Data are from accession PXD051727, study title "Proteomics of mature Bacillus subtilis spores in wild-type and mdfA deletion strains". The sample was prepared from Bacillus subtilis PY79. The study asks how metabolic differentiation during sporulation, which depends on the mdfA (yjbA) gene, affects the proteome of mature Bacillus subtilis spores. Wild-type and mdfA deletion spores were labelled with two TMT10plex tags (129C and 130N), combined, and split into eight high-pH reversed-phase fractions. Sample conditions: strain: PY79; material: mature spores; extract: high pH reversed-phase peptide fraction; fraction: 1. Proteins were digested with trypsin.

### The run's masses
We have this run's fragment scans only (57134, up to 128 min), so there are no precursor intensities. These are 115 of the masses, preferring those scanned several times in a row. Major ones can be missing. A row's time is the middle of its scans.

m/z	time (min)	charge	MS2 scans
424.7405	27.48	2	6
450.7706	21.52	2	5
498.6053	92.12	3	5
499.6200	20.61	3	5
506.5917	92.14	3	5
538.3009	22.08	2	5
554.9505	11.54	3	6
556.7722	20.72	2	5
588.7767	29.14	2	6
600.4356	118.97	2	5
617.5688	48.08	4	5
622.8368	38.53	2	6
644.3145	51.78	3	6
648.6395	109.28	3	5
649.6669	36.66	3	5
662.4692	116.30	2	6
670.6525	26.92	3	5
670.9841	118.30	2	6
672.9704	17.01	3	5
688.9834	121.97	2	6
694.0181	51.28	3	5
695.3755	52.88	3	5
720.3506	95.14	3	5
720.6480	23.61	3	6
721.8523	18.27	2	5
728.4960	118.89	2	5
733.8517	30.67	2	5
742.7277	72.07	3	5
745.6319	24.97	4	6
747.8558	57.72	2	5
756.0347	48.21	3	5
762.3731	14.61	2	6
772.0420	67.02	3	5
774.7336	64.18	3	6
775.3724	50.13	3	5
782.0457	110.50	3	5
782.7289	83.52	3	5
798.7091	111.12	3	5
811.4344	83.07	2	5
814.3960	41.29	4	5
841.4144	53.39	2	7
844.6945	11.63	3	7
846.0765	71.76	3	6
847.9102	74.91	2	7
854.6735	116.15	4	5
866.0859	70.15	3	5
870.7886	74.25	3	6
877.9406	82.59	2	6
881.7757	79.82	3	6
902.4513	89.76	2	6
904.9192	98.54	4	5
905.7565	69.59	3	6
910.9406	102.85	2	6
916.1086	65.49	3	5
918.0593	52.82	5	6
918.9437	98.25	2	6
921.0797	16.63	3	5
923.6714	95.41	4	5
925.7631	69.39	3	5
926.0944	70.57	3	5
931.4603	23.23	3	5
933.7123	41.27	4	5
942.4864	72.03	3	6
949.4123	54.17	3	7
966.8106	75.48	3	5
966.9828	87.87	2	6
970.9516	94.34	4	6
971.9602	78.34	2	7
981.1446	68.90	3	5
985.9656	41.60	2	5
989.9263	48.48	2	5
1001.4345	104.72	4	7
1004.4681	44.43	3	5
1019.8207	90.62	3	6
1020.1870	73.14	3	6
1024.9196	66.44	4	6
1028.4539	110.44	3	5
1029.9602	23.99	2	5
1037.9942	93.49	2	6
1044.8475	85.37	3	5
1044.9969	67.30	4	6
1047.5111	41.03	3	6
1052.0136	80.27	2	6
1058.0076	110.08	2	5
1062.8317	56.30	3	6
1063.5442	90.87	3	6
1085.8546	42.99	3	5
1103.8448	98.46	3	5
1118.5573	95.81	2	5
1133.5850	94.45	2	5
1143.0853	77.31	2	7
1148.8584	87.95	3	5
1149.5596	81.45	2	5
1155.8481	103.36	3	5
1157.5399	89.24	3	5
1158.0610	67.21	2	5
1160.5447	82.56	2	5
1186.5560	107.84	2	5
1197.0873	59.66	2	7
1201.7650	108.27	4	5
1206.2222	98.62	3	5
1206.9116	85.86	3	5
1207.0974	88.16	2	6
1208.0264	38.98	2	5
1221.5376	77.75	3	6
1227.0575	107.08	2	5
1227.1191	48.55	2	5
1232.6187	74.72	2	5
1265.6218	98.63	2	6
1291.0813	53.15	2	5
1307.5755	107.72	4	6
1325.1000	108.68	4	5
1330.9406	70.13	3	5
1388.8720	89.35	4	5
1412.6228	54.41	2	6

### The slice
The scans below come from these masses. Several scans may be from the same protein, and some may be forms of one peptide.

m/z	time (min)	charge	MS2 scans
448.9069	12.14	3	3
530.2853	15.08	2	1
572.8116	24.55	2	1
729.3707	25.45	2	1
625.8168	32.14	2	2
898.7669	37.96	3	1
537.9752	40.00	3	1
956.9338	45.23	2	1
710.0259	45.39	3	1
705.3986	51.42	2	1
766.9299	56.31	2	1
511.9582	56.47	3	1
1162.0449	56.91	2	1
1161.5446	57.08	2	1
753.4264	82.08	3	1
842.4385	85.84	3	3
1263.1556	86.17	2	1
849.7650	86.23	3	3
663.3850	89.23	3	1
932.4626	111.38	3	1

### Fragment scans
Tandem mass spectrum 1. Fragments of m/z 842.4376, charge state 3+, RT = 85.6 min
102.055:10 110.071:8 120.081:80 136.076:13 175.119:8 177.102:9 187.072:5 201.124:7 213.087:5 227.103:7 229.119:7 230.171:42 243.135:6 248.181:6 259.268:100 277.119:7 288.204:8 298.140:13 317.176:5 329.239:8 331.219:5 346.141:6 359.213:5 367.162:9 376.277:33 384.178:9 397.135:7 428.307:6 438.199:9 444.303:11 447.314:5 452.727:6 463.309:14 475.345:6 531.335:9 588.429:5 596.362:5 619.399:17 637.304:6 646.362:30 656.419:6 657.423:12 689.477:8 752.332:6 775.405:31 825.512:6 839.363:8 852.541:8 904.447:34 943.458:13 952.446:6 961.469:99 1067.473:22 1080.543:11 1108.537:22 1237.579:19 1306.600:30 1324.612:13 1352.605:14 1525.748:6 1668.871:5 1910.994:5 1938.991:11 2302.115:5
Best candidate: (+229.16)-EYDDSIDLGDIEALQGVSK(+229.16)
Match confidence: 99%
Close rivals: n/a
Source protein: Zinc-dependent sulfurtransferase SufU (sufU, O32163)
Labelled peaks: 230.171 [intact tag] | 376.277 [y1] | 1067.473 [b7] | 1237.579 [b9] | 619.399 [y4] | 1352.605 [b10] | 463.309 [y2] | 1324.612 [a10] | 136.076 [immonium Y] | 102.055 [immonium E] | 839.363 [b5] | 952.446 [b6] | 752.332 [b4] | 637.304 [b3] | 331.219 [a1] | 359.213 [b1]

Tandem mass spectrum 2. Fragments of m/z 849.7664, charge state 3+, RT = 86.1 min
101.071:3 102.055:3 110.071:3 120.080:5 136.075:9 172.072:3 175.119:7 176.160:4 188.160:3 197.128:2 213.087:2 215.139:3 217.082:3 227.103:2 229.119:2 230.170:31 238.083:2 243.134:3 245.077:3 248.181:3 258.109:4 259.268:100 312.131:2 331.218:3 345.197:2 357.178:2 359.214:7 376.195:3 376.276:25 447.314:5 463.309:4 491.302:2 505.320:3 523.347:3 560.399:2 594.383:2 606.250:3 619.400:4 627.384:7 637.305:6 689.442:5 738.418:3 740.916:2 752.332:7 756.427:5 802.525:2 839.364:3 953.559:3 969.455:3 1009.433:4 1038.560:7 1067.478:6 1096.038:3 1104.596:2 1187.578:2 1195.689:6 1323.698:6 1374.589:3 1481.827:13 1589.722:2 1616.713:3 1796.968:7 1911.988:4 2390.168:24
Compared with scan 1, the neutral mass is about 21.99 Da heavier. Shared peaks include that scan's b1, b3, b4, b5, b7, y1, y2 and y4. Moved by the same mass: that scan's b10 to 1374.589.
Best candidate: (+229.16)-EYDDSIDLGDIEALQGVSK(+229.16) plus a sodium ion in place of a proton (+21.982 Da), site not determined
Match confidence: 90%
Close rivals: n/a
Source protein: Zinc-dependent sulfurtransferase SufU (sufU, O32163)
Labelled peaks: 230.170 [intact tag] | 376.276 [y1] | 136.075 [immonium Y] | 752.332 [b4] | 359.214 [b1] | 1067.478 [b7] | 637.305 [b3] | 619.400 [y4] | 463.309 [y2] | 1374.589 [b10] | 331.218 [a1] | 102.055 [immonium E] | 1616.713 [b12] | 839.364 [b5] | 101.071 [immonium Q] | 740.916 [y12^2]

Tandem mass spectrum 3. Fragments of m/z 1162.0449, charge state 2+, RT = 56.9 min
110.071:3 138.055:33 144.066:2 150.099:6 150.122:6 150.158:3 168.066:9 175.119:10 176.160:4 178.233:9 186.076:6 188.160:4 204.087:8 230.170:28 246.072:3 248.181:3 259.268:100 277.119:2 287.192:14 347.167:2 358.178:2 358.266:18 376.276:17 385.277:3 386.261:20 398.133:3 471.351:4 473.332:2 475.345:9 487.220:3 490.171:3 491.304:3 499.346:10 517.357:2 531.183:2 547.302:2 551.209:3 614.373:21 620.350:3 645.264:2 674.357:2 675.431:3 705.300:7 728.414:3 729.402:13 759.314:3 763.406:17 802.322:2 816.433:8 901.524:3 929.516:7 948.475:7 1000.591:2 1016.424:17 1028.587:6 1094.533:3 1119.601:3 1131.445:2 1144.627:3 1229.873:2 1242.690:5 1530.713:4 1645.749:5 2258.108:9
Best candidate: (+229.16)-GVLN(+0.98)DSIVVDM(+15.99)NNPTC(+57.02)GDR isolated at M+1
Match confidence: 70%
Close rivals: (+229.16)-GVLN(+0.98)DSIVVDM(+15.99)N(+0.98)NPTC(+57.02)GDR - 15%
Source protein: Zinc-dependent sulfurtransferase SufU (sufU, O32163)
Labelled peaks for the leading candidate: 230.170 [intact tag] | 614.373 [b4] | 386.261 [b2] | 358.266 [a2] | 1016.424 [y9-64] | 287.192 [b1] | 729.402 [b5] | 499.346 [b3] | 175.119 [y1] | 816.433 [b6] | 705.300 [y6] | 929.516 [b7] | 1028.587 [b8] | 1242.690 [b10] | 471.351 [a3] | 901.524 [a7] | 490.171 [y4-17] | 802.322 [y7-17] | 1000.591 [a8] | 347.167 [y3] | 1131.445 [y10-64]

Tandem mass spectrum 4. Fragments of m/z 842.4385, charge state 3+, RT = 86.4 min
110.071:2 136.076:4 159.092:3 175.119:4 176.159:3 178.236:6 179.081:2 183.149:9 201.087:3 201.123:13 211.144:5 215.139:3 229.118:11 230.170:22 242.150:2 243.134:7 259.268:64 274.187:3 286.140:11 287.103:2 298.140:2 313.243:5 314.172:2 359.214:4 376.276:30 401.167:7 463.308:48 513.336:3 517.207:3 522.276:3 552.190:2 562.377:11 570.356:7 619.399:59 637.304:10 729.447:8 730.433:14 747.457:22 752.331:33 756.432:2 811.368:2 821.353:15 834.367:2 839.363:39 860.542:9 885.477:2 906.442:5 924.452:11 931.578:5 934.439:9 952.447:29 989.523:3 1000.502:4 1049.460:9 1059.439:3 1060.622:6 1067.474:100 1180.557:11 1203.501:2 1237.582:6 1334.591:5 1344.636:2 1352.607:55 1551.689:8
The same precursor as scan 1. Shared peaks include scan 1's b5, b6, b7, b9, b10, y1, y2 and y4.
Best candidate: (+229.16)-EYDDSIDLGDIEALQGVSK(+229.16)
Match confidence: 99%
Close rivals: n/a
Source protein: Zinc-dependent sulfurtransferase SufU (sufU, O32163)
Labelled peaks: 1067.474 [b7] | 619.399 [y4] | 1352.607 [b10] | 463.308 [y2] | 839.363 [b5] | 752.331 [b4] | 376.276 [y1] | 952.447 [b6] | 230.170 [intact tag] | 747.457 [y5] | 821.353 [b5-18] | 730.433 [y5-17] | 201.123 [internal SI] | 1180.557 [b8] | 229.118 [internal ID] | 562.377 [y3] | 286.140 [internal DLG] | 924.452 [a6] | 637.304 [b3] | 934.439 [b6-18] | 1049.460 [b7-18] | 860.542 [y6] | 729.447 [y5-18] | 401.167 [internal DLGD] | 243.134 [internal IE] | 1060.622 [y8] | 1237.582 [b9] | 931.578 [y7] | 1334.591 [b10-18] | 136.076 [immonium Y] | 359.214 [b1] | 522.276 [b2] | 201.087 [internal EA] | 215.139 [internal IE-28] | 314.172 [internal IEA] | 242.150 [internal LQ] | 811.368 [a5]

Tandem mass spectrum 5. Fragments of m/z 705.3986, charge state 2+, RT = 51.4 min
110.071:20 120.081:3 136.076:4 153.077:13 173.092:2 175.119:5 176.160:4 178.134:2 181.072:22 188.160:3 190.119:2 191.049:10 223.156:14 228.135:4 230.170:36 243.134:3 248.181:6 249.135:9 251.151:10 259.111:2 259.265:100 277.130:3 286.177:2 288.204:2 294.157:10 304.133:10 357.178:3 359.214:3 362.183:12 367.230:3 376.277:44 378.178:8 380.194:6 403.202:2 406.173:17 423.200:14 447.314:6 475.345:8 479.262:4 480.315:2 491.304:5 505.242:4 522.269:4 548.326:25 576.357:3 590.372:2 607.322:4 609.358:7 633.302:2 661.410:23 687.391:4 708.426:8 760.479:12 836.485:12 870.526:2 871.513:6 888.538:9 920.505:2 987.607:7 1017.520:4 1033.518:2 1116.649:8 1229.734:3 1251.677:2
Best candidate: unidentified

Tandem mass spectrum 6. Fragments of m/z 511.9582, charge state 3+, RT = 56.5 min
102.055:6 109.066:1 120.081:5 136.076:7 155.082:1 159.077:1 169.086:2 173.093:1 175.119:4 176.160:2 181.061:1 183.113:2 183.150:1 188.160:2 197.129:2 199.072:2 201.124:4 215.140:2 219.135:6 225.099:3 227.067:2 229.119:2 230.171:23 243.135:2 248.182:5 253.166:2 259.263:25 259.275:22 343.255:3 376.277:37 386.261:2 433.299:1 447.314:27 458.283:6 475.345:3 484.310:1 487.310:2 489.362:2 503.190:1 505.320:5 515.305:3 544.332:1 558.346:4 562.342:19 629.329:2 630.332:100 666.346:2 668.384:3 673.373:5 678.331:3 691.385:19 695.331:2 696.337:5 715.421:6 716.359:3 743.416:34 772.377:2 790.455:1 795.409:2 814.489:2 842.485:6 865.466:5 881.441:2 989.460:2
Best candidate: (+229.16)-LDGDIVEDAK(+229.16) isolated at M+1
Match confidence: 99%
Close rivals: n/a
Source protein: Zinc-dependent sulfurtransferase SufU (sufU, O32163)
Labelled peaks: 630.332 [b4] | 376.277 [y1] | 743.416 [b5] | 447.314 [y2] | 230.171 [intact tag] | 562.342 [y3] | 691.385 [y4] | 842.485 [b6] | 715.421 [a5] | 458.283 [b2] | 102.055 [immonium E] | 673.373 [y4-18] | 201.124 [internal DI-28] | 343.255 [b1] | 515.305 [b3] | 487.310 [a3] | 229.119 [internal DI] | 814.489 [a6] | 790.455 [y5] | 544.332 [y3-18]

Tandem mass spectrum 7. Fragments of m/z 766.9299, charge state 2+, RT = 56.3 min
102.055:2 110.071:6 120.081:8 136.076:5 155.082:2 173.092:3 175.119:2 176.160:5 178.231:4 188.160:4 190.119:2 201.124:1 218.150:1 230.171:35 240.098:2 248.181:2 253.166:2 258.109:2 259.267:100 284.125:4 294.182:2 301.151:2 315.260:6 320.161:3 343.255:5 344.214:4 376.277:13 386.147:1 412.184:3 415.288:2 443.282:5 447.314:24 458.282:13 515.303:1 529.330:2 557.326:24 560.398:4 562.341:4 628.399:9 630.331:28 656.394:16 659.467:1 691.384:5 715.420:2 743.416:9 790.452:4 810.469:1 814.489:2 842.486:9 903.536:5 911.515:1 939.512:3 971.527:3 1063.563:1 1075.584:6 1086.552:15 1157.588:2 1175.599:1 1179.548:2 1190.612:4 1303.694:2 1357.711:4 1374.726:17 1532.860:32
Best candidate: (+229.16)-LDGDIVEDAK(+229.16)
Match confidence: 99%
Close rivals: n/a
Source protein: Zinc-dependent sulfurtransferase SufU (sufU, O32163)
Labelled peaks: 230.171 [intact tag] | 1532.860 [precursor] | 630.331 [b4] | 447.314 [y2] | 1086.552 [b8] | 376.277 [y1] | 458.282 [b2] | 743.416 [b5] | 842.486 [b6] | 1075.584 [y8] | 315.260 [a1] | 691.384 [y4] | 903.536 [y6] | 343.255 [b1] | 790.452 [y5] | 562.341 [y3] | 1190.612 [y9] | 971.527 [b7] | 1157.588 [b9] | 102.055 [immonium E] | 814.489 [a6] | 715.420 [a5] | 515.303 [b3]

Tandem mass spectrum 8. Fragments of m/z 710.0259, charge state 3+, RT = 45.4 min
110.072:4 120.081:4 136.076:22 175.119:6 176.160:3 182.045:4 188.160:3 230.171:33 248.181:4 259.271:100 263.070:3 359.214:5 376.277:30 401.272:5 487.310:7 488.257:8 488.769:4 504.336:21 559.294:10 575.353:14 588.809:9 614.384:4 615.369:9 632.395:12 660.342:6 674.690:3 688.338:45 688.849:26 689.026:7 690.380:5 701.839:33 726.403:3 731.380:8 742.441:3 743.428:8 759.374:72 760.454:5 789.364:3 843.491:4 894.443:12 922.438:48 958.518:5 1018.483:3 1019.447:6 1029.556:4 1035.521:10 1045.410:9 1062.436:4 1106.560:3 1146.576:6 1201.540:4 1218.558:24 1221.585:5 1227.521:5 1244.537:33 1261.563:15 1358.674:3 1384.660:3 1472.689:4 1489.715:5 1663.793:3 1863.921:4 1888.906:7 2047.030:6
Best candidate: (+229.16)-EEAEAYLADM(+15.99)QQQK(+229.16)
Match confidence: 99%
Close rivals: n/a
Source protein: Sulfite reductase [NADPH] flavoprotein alpha-component (cysJ, O32214)
Labelled peaks: 759.374 [b5] | 922.438 [b6] | 688.338 [b4] | 230.171 [intact tag] | 376.277 [y1] | 136.076 [immonium Y] | 504.336 [y2] | 894.443 [a6] | 632.395 [y3] | 1035.521 [b7] | 559.294 [b3] | 615.369 [y3-17] | 743.428 [y4-17] | 488.257 [b2] | 731.380 [a5] | 487.310 [y2-17] | 660.342 [a4] | 760.454 [y4] | 1221.585 [b9] | 958.518 [y6-64] | 359.214 [b1] | 1029.556 [y7-64] | 614.384 [y3-18] | 843.491 [y5-64] | 1106.560 [b8] | 263.070 [internal DM(+15.99)] | 742.441 [y4-18]

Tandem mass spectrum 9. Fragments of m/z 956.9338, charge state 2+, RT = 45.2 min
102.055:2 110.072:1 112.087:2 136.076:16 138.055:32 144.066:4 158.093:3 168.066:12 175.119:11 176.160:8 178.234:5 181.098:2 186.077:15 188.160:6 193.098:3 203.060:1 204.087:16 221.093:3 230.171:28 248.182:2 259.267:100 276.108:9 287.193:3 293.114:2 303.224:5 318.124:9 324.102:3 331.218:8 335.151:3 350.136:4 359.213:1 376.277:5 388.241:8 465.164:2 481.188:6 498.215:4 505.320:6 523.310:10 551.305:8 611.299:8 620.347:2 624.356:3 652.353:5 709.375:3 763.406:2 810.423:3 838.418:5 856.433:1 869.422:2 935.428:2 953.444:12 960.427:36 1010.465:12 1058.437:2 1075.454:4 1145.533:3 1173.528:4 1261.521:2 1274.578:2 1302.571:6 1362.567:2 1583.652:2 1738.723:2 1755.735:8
Best candidate: (+229.16)-TGYTGEDGYEIYC(+57.02)R
Match confidence: 99%
Close rivals: n/a
Source protein: Aminomethyltransferase (gcvT, P54378)
Labelled peaks: 960.427 [y7] | 230.171 [intact tag] | 136.076 [immonium Y] | 1010.465 [b8] | 953.444 [b7] | 175.119 [y1] | 523.310 [a3] | 318.124 [y2-17] | 551.305 [b3] | 611.299 [y4] | 388.241 [b2] | 331.218 [b1] | 481.188 [y3-17] | 1302.571 [b10] | 303.224 [a1] | 838.418 [b6] | 652.353 [b4] | 350.136 [internal GYE] | 498.215 [y3] | 1075.454 [y8] | 1173.528 [b9] | 709.375 [b5] | 624.356 [a4] | 158.093 [y1-17] | 335.151 [y2] | 1145.533 [a9] | 810.423 [a6] | 1274.578 [a10] | 465.164 [internal EDGY] | 1058.437 [y8-17] | 1261.521 [y10] | 1362.567 [y11] | 102.055 [immonium E] | 935.428 [b7-18] | 112.087 [immonium R-17]

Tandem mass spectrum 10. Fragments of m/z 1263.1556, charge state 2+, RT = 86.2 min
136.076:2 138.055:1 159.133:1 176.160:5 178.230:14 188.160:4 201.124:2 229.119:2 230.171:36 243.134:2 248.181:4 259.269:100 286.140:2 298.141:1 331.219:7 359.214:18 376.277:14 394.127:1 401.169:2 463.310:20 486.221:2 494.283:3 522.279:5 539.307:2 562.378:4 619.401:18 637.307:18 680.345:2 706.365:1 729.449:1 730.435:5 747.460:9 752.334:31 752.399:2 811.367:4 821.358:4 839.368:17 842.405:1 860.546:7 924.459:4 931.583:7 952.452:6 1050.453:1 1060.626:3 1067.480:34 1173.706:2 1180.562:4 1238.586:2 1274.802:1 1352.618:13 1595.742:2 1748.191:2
Same neutral mass as scan 4, at another charge and at about the same time. The peaks in common include scan 4's y1, y2, y3, y4, y5, y6, y7 and y8.
Best candidate: (+229.16)-EYDDSIDLGDIEALQGVSK(+229.16)
Match confidence: 99%
Close rivals: n/a
Source protein: Zinc-dependent sulfurtransferase SufU (sufU, O32163)
Labelled peaks: 230.171 [intact tag] | 1067.480 [b7] | 752.334 [b4] | 463.310 [y2] | 359.214 [b1] | 619.401 [y4] | 637.307 [b3] | 839.368 [b5] | 376.277 [y1] | 1352.618 [b10] | 747.460 [y5] | 331.219 [a1] | 860.546 [y6] | 931.583 [y7] | 952.452 [b6] | 730.435 [y5-17] | 522.279 [b2] | 924.459 [a6] | 821.358 [b5-18] | 1180.562 [b8] | 562.378 [y3] | 811.367 [a5] | 494.283 [a2] | 1060.626 [y8] | 1173.706 [y9] | 201.124 [internal SI] | 229.119 [internal ID] | 243.134 [internal IE] | 286.140 [internal DLG] | 401.169 [internal DLGD] | 136.076 [immonium Y] | 729.449 [y5-18] | 394.127 [internal YDD]

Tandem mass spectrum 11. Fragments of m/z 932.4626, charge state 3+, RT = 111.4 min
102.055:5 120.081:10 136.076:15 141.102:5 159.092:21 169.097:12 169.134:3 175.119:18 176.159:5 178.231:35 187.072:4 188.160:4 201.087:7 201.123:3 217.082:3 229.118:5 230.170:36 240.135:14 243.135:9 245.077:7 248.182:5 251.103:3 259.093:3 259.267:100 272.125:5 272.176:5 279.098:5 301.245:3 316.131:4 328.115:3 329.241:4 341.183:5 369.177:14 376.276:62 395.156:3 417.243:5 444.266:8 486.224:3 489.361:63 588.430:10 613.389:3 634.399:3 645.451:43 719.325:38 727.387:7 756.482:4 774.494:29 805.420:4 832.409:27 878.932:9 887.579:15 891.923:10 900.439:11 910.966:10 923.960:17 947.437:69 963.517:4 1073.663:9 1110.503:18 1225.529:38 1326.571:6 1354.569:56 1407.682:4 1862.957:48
Best candidate: (+229.16)-VDC(+57.02)DLDYDEPAAEWLEGVLK(+229.16)
Match confidence: 99%
Close rivals: n/a
Source protein: Sulfite reductase [NADPH] flavoprotein alpha-component (cysJ, O32214)
Labelled peaks: 947.437 [b6] | 489.361 [y2] | 376.276 [y1] | 1354.569 [b9] | 645.451 [y4] | 1225.529 [b8] | 719.325 [b4] | 230.170 [intact tag] | 774.494 [y5] | 832.409 [b5] | 159.092 [immonium W] | 1110.503 [b7] | 887.579 [y6] | 136.076 [immonium Y] | 369.177 [internal EPAA] | 240.135 [internal PAA] | 169.097 [internal PA] | 588.430 [y3] | 243.135 [internal LE] | 1073.663 [y7] | 444.266 [b2] | 245.077 [internal DE] | 201.087 [internal AE] | 1326.571 [a9] | 141.102 [internal PA-28] | 279.098 [internal DY] | 272.125 [internal AAE] | 229.118 [internal DL] | 102.055 [immonium E] | 756.482 [y5-18] | 329.241 [b1] | 187.072 [internal EG] | 316.131 [internal EW] | 201.123 [internal DL-28] | 217.082 [internal DE-28] | 301.245 [a1] | 251.103 [internal DY-28]

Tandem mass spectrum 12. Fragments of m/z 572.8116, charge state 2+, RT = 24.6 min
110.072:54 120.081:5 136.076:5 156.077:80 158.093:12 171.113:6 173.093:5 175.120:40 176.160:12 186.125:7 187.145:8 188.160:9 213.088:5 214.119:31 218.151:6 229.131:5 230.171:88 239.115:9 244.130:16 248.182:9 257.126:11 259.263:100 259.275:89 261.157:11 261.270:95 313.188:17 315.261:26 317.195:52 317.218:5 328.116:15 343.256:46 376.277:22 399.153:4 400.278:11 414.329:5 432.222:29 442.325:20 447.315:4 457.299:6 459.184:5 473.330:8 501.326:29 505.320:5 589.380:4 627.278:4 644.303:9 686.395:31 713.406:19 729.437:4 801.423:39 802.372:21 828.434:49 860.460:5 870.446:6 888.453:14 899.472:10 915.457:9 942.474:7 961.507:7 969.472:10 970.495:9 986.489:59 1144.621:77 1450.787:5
Best candidate: (+229.16)-IGTPDDAAR
Match confidence: 99%
Close rivals: n/a
Source protein: Uncharacterized oxidoreductase YjdA (yjdA, O31642)
Labelled peaks: 230.171 [intact tag] | 1144.621 [precursor] | 317.195 [y3] | 828.434 [b6] | 343.256 [b1] | 175.120 [y1] | 432.222 [y4] | 501.326 [b3] | 315.261 [a1] | 802.372 [y8] | 713.406 [b5] | 328.116 [internal PDD] | 158.093 [y1-17] | 400.278 [b2] | 899.472 [b7] | 644.303 [y6] | 473.330 [a3] | 229.131 [y2-17] | 627.278 [y6-17] | 399.153 [internal PDDA]

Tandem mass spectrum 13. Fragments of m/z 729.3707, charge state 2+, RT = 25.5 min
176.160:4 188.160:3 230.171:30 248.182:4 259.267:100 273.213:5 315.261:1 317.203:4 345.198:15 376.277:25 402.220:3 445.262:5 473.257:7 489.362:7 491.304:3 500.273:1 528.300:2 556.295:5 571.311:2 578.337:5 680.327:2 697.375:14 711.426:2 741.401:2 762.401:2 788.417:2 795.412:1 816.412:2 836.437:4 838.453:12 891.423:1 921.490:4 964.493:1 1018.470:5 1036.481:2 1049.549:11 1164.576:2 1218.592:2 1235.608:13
Best candidate: (+229.16)-N(+0.98)GAM(+15.99)PYSDK(+229.16)
Match confidence: 99%
Close rivals: n/a
Source protein: Uncharacterized protein YitL (yitL, O06747)
Labelled peaks: 230.171 [intact tag] | 376.277 [y1] | 345.198 [b1] | 697.375 [precursor-64^2] | 838.453 [y5] | 1049.549 [y8-64] | 473.257 [b3] | 556.295 [b4-64] | 445.262 [a3] | 1018.470 [b8-64] | 578.337 [y3] | 317.203 [a1] | 921.490 [y6-64] | 402.220 [b2] | 491.304 [y2] | 741.401 [y4] | 816.412 [b6-64]

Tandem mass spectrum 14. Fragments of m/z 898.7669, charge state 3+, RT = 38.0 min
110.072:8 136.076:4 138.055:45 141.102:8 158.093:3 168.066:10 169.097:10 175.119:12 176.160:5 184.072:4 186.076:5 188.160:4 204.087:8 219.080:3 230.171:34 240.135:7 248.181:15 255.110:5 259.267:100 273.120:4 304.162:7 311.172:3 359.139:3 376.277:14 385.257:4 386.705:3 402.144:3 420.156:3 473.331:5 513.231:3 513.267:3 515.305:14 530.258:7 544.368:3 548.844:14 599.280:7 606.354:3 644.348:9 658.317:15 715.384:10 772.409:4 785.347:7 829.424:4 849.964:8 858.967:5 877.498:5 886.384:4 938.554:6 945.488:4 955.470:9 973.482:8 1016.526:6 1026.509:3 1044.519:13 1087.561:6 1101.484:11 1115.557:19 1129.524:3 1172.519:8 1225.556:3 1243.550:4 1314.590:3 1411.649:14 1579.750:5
Best candidate: (+229.16)-GLN(+0.98)EAGGGSAAPAPAAASQTGESSYSR
Match confidence: 95%
Close rivals: n/a
Source protein: Sulfite reductase [NADPH] flavoprotein alpha-component (cysJ, O32214)
Labelled peaks: 230.171 [intact tag] | 1115.557 [b11] | 515.305 [b3] | 1411.649 [y14] | 1044.519 [b10] | 175.119 [y1] | 1101.484 [y10] | 715.384 [b5] | 644.348 [b4] | 955.470 [b9-18] | 1172.519 [y11] | 973.482 [b9] | 599.280 [y5] | 240.135 [internal AAP] | 785.347 [y7] | 1016.526 [a10] | 1087.561 [a11] | 1579.750 [y16] | 772.409 [b6] | 1243.550 [y12] | 886.384 [y8] | 136.076 [immonium Y] | 945.488 [a9] | 829.424 [b7] | 273.120 [internal GGSA] | 158.093 [y1-17] | 1314.590 [y13] | 311.172 [internal AAPA] | 1026.509 [b10-18] | 1225.556 [y12-18]

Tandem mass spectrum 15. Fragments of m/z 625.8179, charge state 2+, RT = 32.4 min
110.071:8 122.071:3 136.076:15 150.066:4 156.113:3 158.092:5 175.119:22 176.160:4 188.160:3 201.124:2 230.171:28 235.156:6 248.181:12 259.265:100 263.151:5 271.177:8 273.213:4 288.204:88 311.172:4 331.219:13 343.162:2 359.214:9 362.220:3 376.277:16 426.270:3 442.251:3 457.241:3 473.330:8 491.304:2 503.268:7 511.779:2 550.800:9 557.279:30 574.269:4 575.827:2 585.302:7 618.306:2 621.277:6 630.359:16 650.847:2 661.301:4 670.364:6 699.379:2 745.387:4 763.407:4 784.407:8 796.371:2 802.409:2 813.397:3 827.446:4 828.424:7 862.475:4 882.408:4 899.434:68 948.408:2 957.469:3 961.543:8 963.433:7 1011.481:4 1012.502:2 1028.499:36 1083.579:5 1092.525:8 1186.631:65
Best candidate: (+229.16)-EM(+15.99)DINDLR
Match confidence: 99%
Close rivals: n/a
Source protein: Probable N-acetyl-alpha-D-glucosaminyl L-malate deacetylase 2 (bshB2, O31857)
Labelled peaks: 288.204 [y2] | 899.434 [b6-64] | 557.279 [b3-64] | 230.171 [intact tag] | 175.119 [y1] | 630.359 [y5] | 331.219 [a1] | 359.214 [b1] | 784.407 [b5-64] | 271.177 [y2-17] | 828.424 [y7-64] | 963.433 [b6] | 621.277 [b3] | 670.364 [b4-64] | 158.092 [y1-17] | 745.387 [y6] | 442.251 [b2-64] | 343.162 [internal DIN]

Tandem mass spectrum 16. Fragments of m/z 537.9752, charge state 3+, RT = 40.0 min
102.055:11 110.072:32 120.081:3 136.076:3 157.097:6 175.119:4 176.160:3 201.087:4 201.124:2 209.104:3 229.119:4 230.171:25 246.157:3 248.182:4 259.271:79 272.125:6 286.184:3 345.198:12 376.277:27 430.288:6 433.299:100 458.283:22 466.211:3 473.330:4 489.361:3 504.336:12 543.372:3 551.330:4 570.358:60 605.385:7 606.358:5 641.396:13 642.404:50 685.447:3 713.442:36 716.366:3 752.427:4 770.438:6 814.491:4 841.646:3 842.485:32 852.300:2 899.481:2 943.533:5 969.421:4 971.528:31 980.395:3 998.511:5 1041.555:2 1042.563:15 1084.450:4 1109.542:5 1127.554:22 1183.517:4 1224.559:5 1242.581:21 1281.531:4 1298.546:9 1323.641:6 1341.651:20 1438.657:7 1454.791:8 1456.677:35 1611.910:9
Best candidate: (+229.16)-DIIAAEEAHGK(+229.16)
Match confidence: 99%
Close rivals: n/a
Source protein: Uncharacterized protein YoyE (yoyE, C0H432)
Labelled peaks: 433.299 [y2] | 570.358 [y3] | 642.404 [b4] | 713.442 [b5] | 110.072 [immonium H] | 842.485 [b6] | 971.528 [b7] | 376.277 [y1] | 230.171 [intact tag] | 458.283 [b2] | 1042.563 [b8] | 641.396 [y4] | 345.198 [b1] | 102.055 [immonium E] | 1611.910 [precursor] | 770.438 [y5] | 430.288 [a2] | 272.125 [internal AAE] | 943.533 [a7] | 814.491 [a6] | 752.427 [y5-18] | 201.087 [internal AE] | 543.372 [a3] | 685.447 [a5] | 209.104 [internal AH] | 899.481 [y6] | 1041.555 [y8]

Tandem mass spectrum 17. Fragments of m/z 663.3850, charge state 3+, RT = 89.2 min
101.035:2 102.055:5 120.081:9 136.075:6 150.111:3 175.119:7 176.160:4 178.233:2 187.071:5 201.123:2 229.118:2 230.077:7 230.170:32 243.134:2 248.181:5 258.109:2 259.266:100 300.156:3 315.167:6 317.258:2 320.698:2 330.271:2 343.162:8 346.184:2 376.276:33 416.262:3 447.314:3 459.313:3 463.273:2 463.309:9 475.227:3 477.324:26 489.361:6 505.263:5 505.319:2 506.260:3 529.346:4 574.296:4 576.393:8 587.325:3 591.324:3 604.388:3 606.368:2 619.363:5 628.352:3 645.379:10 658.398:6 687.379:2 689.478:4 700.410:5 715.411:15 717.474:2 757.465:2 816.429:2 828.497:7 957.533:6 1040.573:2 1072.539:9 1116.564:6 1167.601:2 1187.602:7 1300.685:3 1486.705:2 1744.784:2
Best candidate: (+229.16)-EEVLGEADVVLDIK(+229.16) isolated at M+1
Match confidence: 90%
Close rivals: n/a
Source protein: Probable N-acetyl-alpha-D-glucosaminyl L-malate deacetylase 2 (bshB2, O31857)
Labelled peaks: 376.276 [y1] | 230.170 [intact tag] | 1072.539 [b8] | 489.361 [y2] | 102.055 [immonium E] | 700.410 [b4] | 604.388 [y3] | 587.325 [b3] | 717.474 [y4]

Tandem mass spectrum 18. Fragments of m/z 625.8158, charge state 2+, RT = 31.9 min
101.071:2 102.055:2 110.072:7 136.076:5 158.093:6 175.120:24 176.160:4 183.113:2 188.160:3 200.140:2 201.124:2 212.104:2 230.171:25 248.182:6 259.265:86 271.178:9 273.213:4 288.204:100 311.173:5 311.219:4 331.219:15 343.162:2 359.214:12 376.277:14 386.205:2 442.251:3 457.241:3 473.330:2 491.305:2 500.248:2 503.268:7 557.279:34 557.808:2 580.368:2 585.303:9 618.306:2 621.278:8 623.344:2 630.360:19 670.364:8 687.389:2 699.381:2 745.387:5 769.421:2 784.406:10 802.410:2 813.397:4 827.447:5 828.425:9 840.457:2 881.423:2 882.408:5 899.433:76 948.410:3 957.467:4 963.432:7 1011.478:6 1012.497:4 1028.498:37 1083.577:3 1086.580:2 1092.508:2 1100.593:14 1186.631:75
Same precursor as scan 15. The peaks in common include that scan's b1, b3, b6, y1, y2, y5 and y6.
Best candidate: (+229.16)-EM(+15.99)DINDLR
Match confidence: 99%
Close rivals: n/a
Source protein: Probable N-acetyl-alpha-D-glucosaminyl L-malate deacetylase 2 (bshB2, O31857)
Labelled peaks: 288.204 [y2] | 899.433 [b6-64] | 557.279 [b3-64] | 230.171 [intact tag] | 175.120 [y1] | 630.360 [y5] | 331.219 [a1] | 359.214 [b1] | 784.406 [b5-64] | 271.178 [y2-17] | 828.425 [y7-64] | 670.364 [b4-64] | 621.278 [b3] | 963.432 [b6] | 158.093 [y1-17] | 745.387 [y6] | 442.251 [b2-64] | 343.162 [internal DIN] | 500.248 [y4-17] | 386.205 [y3-17] | 102.055 [immonium E]

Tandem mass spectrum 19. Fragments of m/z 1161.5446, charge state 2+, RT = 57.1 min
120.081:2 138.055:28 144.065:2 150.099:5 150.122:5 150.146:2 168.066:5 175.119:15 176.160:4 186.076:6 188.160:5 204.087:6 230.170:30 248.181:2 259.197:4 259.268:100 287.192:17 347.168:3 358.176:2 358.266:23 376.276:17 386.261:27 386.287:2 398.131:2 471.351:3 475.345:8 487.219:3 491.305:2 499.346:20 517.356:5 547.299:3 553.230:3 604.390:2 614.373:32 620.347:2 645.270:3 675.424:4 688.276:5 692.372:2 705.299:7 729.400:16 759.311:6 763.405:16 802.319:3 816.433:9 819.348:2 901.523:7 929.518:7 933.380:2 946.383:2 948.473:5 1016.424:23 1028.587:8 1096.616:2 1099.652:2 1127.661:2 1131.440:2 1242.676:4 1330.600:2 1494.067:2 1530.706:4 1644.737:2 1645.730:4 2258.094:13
Best candidate: (+229.16)-GVLN(+0.98)DSIVVDM(+15.99)NNPTC(+57.02)GDR
Match confidence: 99%
Close rivals: n/a
Source protein: Zinc-dependent sulfurtransferase SufU (sufU, O32163)
Labelled peaks: 614.373 [b4] | 230.170 [intact tag] | 386.261 [b2] | 358.266 [a2] | 1016.424 [y9-64] | 499.346 [b3] | 287.192 [b1] | 729.400 [b5] | 175.119 [y1] | 816.433 [b6] | 1028.587 [b8] | 929.518 [b7] | 705.299 [y6] | 901.523 [a7] | 688.276 [y6-17] | 1645.730 [y15-64 M+1] | 1242.676 [b10] | 259.197 [a1] | 471.351 [a3] | 802.319 [y7-17] | 347.168 [y3] | 1127.661 [b9] | 1644.737 [y15-64] | 1099.652 [a9] | 819.348 [y7] | 933.380 [y8]

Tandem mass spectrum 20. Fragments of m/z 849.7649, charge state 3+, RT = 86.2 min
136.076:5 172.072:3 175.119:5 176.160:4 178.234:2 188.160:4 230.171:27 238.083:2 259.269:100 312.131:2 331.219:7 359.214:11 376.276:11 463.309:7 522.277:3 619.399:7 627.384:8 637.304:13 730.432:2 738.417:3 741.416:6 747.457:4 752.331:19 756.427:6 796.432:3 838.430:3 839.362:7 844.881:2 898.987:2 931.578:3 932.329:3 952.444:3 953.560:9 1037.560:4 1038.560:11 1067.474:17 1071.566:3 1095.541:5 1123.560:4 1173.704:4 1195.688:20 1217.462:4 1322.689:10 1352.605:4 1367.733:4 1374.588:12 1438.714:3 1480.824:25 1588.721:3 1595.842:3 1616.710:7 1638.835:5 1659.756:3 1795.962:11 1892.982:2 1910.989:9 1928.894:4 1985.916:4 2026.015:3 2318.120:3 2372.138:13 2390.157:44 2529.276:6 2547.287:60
Same precursor as scan 2 and at about the same time. A modification may sit on another residue here, which would move the fragments between the two sites. The peaks in common include scan 2's b3, b4, b5, b7, b12, y1, y2 and y4.
Best candidate: (+229.16)-EYDDSIDLGDIEALQGVSK(+229.16) plus a sodium ion in place of a proton (+21.982 Da), site not determined
Match confidence: 90%
Close rivals: n/a
Source protein: Zinc-dependent sulfurtransferase SufU (sufU, O32163)
Labelled peaks: 2547.287 [precursor] | 230.171 [intact tag] | 1480.824 [y12] | 1195.688 [y9] | 752.331 [b4] | 1067.474 [b7] | 637.304 [b3] | 359.214 [b1] | 1795.962 [y15] | 376.276 [y1] | 1910.989 [y16] | 619.399 [y4] | 1616.710 [b12] | 463.309 [y2] | 331.219 [a1] | 839.362 [b5] | 136.076 [immonium Y] | 1985.916 [b16] | 1367.733 [y11] | 1928.894 [b15] | 1352.605 [b10] | 747.457 [y5] | 1588.721 [a12] | 2026.015 [y17] | 1595.842 [y13] | 952.444 [b6] | 931.578 [y7] | 522.277 [b2] | 1892.982 [y16-18] | 730.432 [y5-17]

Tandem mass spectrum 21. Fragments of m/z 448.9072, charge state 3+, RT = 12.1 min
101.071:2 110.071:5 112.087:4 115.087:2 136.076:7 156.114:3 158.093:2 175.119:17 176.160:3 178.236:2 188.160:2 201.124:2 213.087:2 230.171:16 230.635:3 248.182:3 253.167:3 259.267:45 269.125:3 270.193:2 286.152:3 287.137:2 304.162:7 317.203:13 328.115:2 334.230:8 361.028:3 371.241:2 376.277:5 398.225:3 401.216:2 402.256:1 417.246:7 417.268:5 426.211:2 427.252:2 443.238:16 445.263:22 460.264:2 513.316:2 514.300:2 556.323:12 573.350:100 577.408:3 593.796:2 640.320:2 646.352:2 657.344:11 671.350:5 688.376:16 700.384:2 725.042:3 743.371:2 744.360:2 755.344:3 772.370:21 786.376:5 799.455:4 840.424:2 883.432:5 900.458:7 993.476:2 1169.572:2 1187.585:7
Best candidate: (+229.16)-SQPDDIRER
Match confidence: 99%
Close rivals: n/a
Source protein: Uncharacterized protein YitL (yitL, O06747)
Labelled peaks: 573.350 [y4] | 445.263 [b2] | 772.370 [b5] | 175.119 [y1] | 443.238 [precursor-17^3] | 688.376 [y5] | 230.171 [intact tag] | 317.203 [b1] | 556.323 [y4-17] | 657.344 [b4] | 304.162 [y2] | 900.458 [y7] | 417.268 [a2] | 786.376 [y6-17] | 883.432 [y7-17] | 671.350 [y5-17] | 112.087 [immonium R-17] | 230.635 [y3^2] | 755.344 [b5-17] | 286.152 [y2-18] | 427.252 [b2-18] | 640.320 [b4-17] | 101.071 [immonium Q] | 158.093 [y1-17] | 328.115 [internal PDD] | 270.193 [internal IR] | 287.137 [y2-17] | 213.087 [internal PD] | 460.264 [y3]

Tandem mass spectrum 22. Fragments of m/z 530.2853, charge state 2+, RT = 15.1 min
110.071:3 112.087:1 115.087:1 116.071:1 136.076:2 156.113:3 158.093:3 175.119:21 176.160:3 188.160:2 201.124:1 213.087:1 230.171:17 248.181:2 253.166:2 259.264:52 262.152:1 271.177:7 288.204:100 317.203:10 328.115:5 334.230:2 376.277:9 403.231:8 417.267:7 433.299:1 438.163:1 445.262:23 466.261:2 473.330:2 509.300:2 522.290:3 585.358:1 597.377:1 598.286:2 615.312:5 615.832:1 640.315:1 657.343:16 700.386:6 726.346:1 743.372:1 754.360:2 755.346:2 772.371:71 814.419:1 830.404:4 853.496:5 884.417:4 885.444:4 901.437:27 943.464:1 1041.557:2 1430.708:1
Against scan 21, this peptide measures about 285.14 Da lighter. The peaks in common include that scan's b1, b2, b4, b5 and y1. Shifted by that mass: scan 21's y4 to 288.204 (y2 here), y5 to 403.231 (y3 here), y7 to 615.312 (y5 here).
Best candidate: (+229.16)-SQPDDIR
Match confidence: 99%
Close rivals: n/a
Source protein: Uncharacterized protein YitL (yitL, O06747)
Labelled peaks: 288.204 [y2] | 772.371 [b5] | 445.262 [b2] | 175.119 [y1] | 230.171 [intact tag] | 657.343 [b4] | 317.203 [b1] | 403.231 [y3] | 417.267 [a2] | 271.177 [y2-17] | 328.115 [internal PDD] | 615.312 [y5] | 158.093 [y1-17] | 598.286 [y5-17] | 755.346 [b5-17] | 754.360 [b5-18] | 743.372 [y6] | 640.315 [b4-17] | 213.087 [internal PD] | 112.087 [immonium R-17] | 726.346 [y6-17]

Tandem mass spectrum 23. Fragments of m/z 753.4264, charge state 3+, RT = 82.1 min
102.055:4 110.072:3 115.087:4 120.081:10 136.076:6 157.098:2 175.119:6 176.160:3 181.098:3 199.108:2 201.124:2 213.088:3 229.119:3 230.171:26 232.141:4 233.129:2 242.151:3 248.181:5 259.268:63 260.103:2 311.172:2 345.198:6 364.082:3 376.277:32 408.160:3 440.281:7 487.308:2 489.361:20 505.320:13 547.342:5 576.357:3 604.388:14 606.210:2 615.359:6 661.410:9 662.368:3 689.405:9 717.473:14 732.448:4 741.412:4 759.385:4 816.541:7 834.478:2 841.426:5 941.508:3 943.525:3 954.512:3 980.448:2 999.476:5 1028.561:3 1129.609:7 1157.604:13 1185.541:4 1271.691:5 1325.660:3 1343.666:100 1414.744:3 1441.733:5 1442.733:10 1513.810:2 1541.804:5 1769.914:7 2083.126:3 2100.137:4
Best candidate: (+229.16)-N(+0.98)REEVLGEADVVLDIK(+229.16)
Match confidence: 99%
Close rivals: n/a
Source protein: Probable N-acetyl-alpha-D-glucosaminyl L-malate deacetylase 2 (bshB2, O31857)
Labelled peaks: 1343.666 [b10] | 376.277 [y1] | 230.171 [intact tag] | 489.361 [y2] | 717.473 [y4] | 604.388 [y3] | 1157.604 [b8] | 1442.733 [b11] | 816.541 [y5] | 1769.914 [b14] | 1129.609 [a8] | 345.198 [b1] | 1541.804 [b12] | 841.426 [b5-17] | 102.055 [immonium E] | 759.385 [b4] | 1414.744 [a11] | 1325.660 [b10-18] | 954.512 [b6-17] | 229.119 [internal EV] | 1028.561 [b7] | 242.151 [b2-18^2] | 201.124 [internal EV-28] | 1513.810 [a12]

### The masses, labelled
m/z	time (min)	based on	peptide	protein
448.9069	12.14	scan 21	(+229.16)-SQPDDIRER	yitL
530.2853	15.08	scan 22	(+229.16)-SQPDDIR	yitL
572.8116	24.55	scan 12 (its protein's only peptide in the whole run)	(+229.16)-IGTPDDAAR	yjdA (rests on one peptide)
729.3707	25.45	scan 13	(+229.16)-N(+0.98)GAM(+15.99)PYSDK(+229.16)	yitL
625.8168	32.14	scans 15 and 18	(+229.16)-EM(+15.99)DINDLR	bshB2
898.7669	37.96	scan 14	(+229.16)-GLN(+0.98)EAGGGSAAPAPAAASQTGESSYSR	cysJ
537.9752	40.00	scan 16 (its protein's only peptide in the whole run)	(+229.16)-DIIAAEEAHGK(+229.16)	yoyE (rests on one peptide)
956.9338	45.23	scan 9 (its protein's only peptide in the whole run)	(+229.16)-TGYTGEDGYEIYC(+57.02)R	gcvT (rests on one peptide)
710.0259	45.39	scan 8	(+229.16)-EEAEAYLADM(+15.99)QQQK(+229.16)	cysJ
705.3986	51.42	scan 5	unassigned	-
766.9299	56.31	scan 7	(+229.16)-LDGDIVEDAK(+229.16)	sufU
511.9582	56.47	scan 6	(+229.16)-LDGDIVEDAK(+229.16) isolated at M+1	sufU
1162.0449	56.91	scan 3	(+229.16)-GVLN(+0.98)DSIVVDM(+15.99)NNPTC(+57.02)GDR isolated at M+1 (uncertain)	sufU
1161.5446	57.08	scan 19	(+229.16)-GVLN(+0.98)DSIVVDM(+15.99)NNPTC(+57.02)GDR	sufU
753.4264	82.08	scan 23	(+229.16)-N(+0.98)REEVLGEADVVLDIK(+229.16)	bshB2
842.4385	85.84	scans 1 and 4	(+229.16)-EYDDSIDLGDIEALQGVSK(+229.16)	sufU
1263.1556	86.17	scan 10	(+229.16)-EYDDSIDLGDIEALQGVSK(+229.16)	sufU
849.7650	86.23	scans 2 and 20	(+229.16)-EYDDSIDLGDIEALQGVSK(+229.16) with a sodium ion in place of a proton (+21.982 Da) (unlocalised)	sufU
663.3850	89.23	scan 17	(+229.16)-EEVLGEADVVLDIK(+229.16) isolated at M+1	bshB2
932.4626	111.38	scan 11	(+229.16)-VDC(+57.02)DLDYDEPAAEWLEGVLK(+229.16)	cysJ

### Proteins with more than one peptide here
- Scans 1, 2, 3, 4, 6, 7, 10, 19 and 20: 3 peptides of Zinc-dependent sulfurtransferase SufU (sufU, O32163). These scans cover residues 26-44, 51-60 and 103-121 of its 147 residues.
- Scans 8, 11 and 14: 3 peptides of Sulfite reductase [NADPH] flavoprotein alpha-component (cysJ, O32214). These scans cover residues 188-234 and 585-598 of its 605 residues.
- Scans 13, 21 and 22: 3 peptides of Uncharacterized protein YitL (yitL, O06747). These scans cover residues 249-266 of its 298 residues.
- Scans 15, 17, 18 and 23: 3 peptides of Probable N-acetyl-alpha-D-glucosaminyl L-malate deacetylase 2 (bshB2, O31857). These scans cover residues 72-79 and 155-170 of its 221 residues.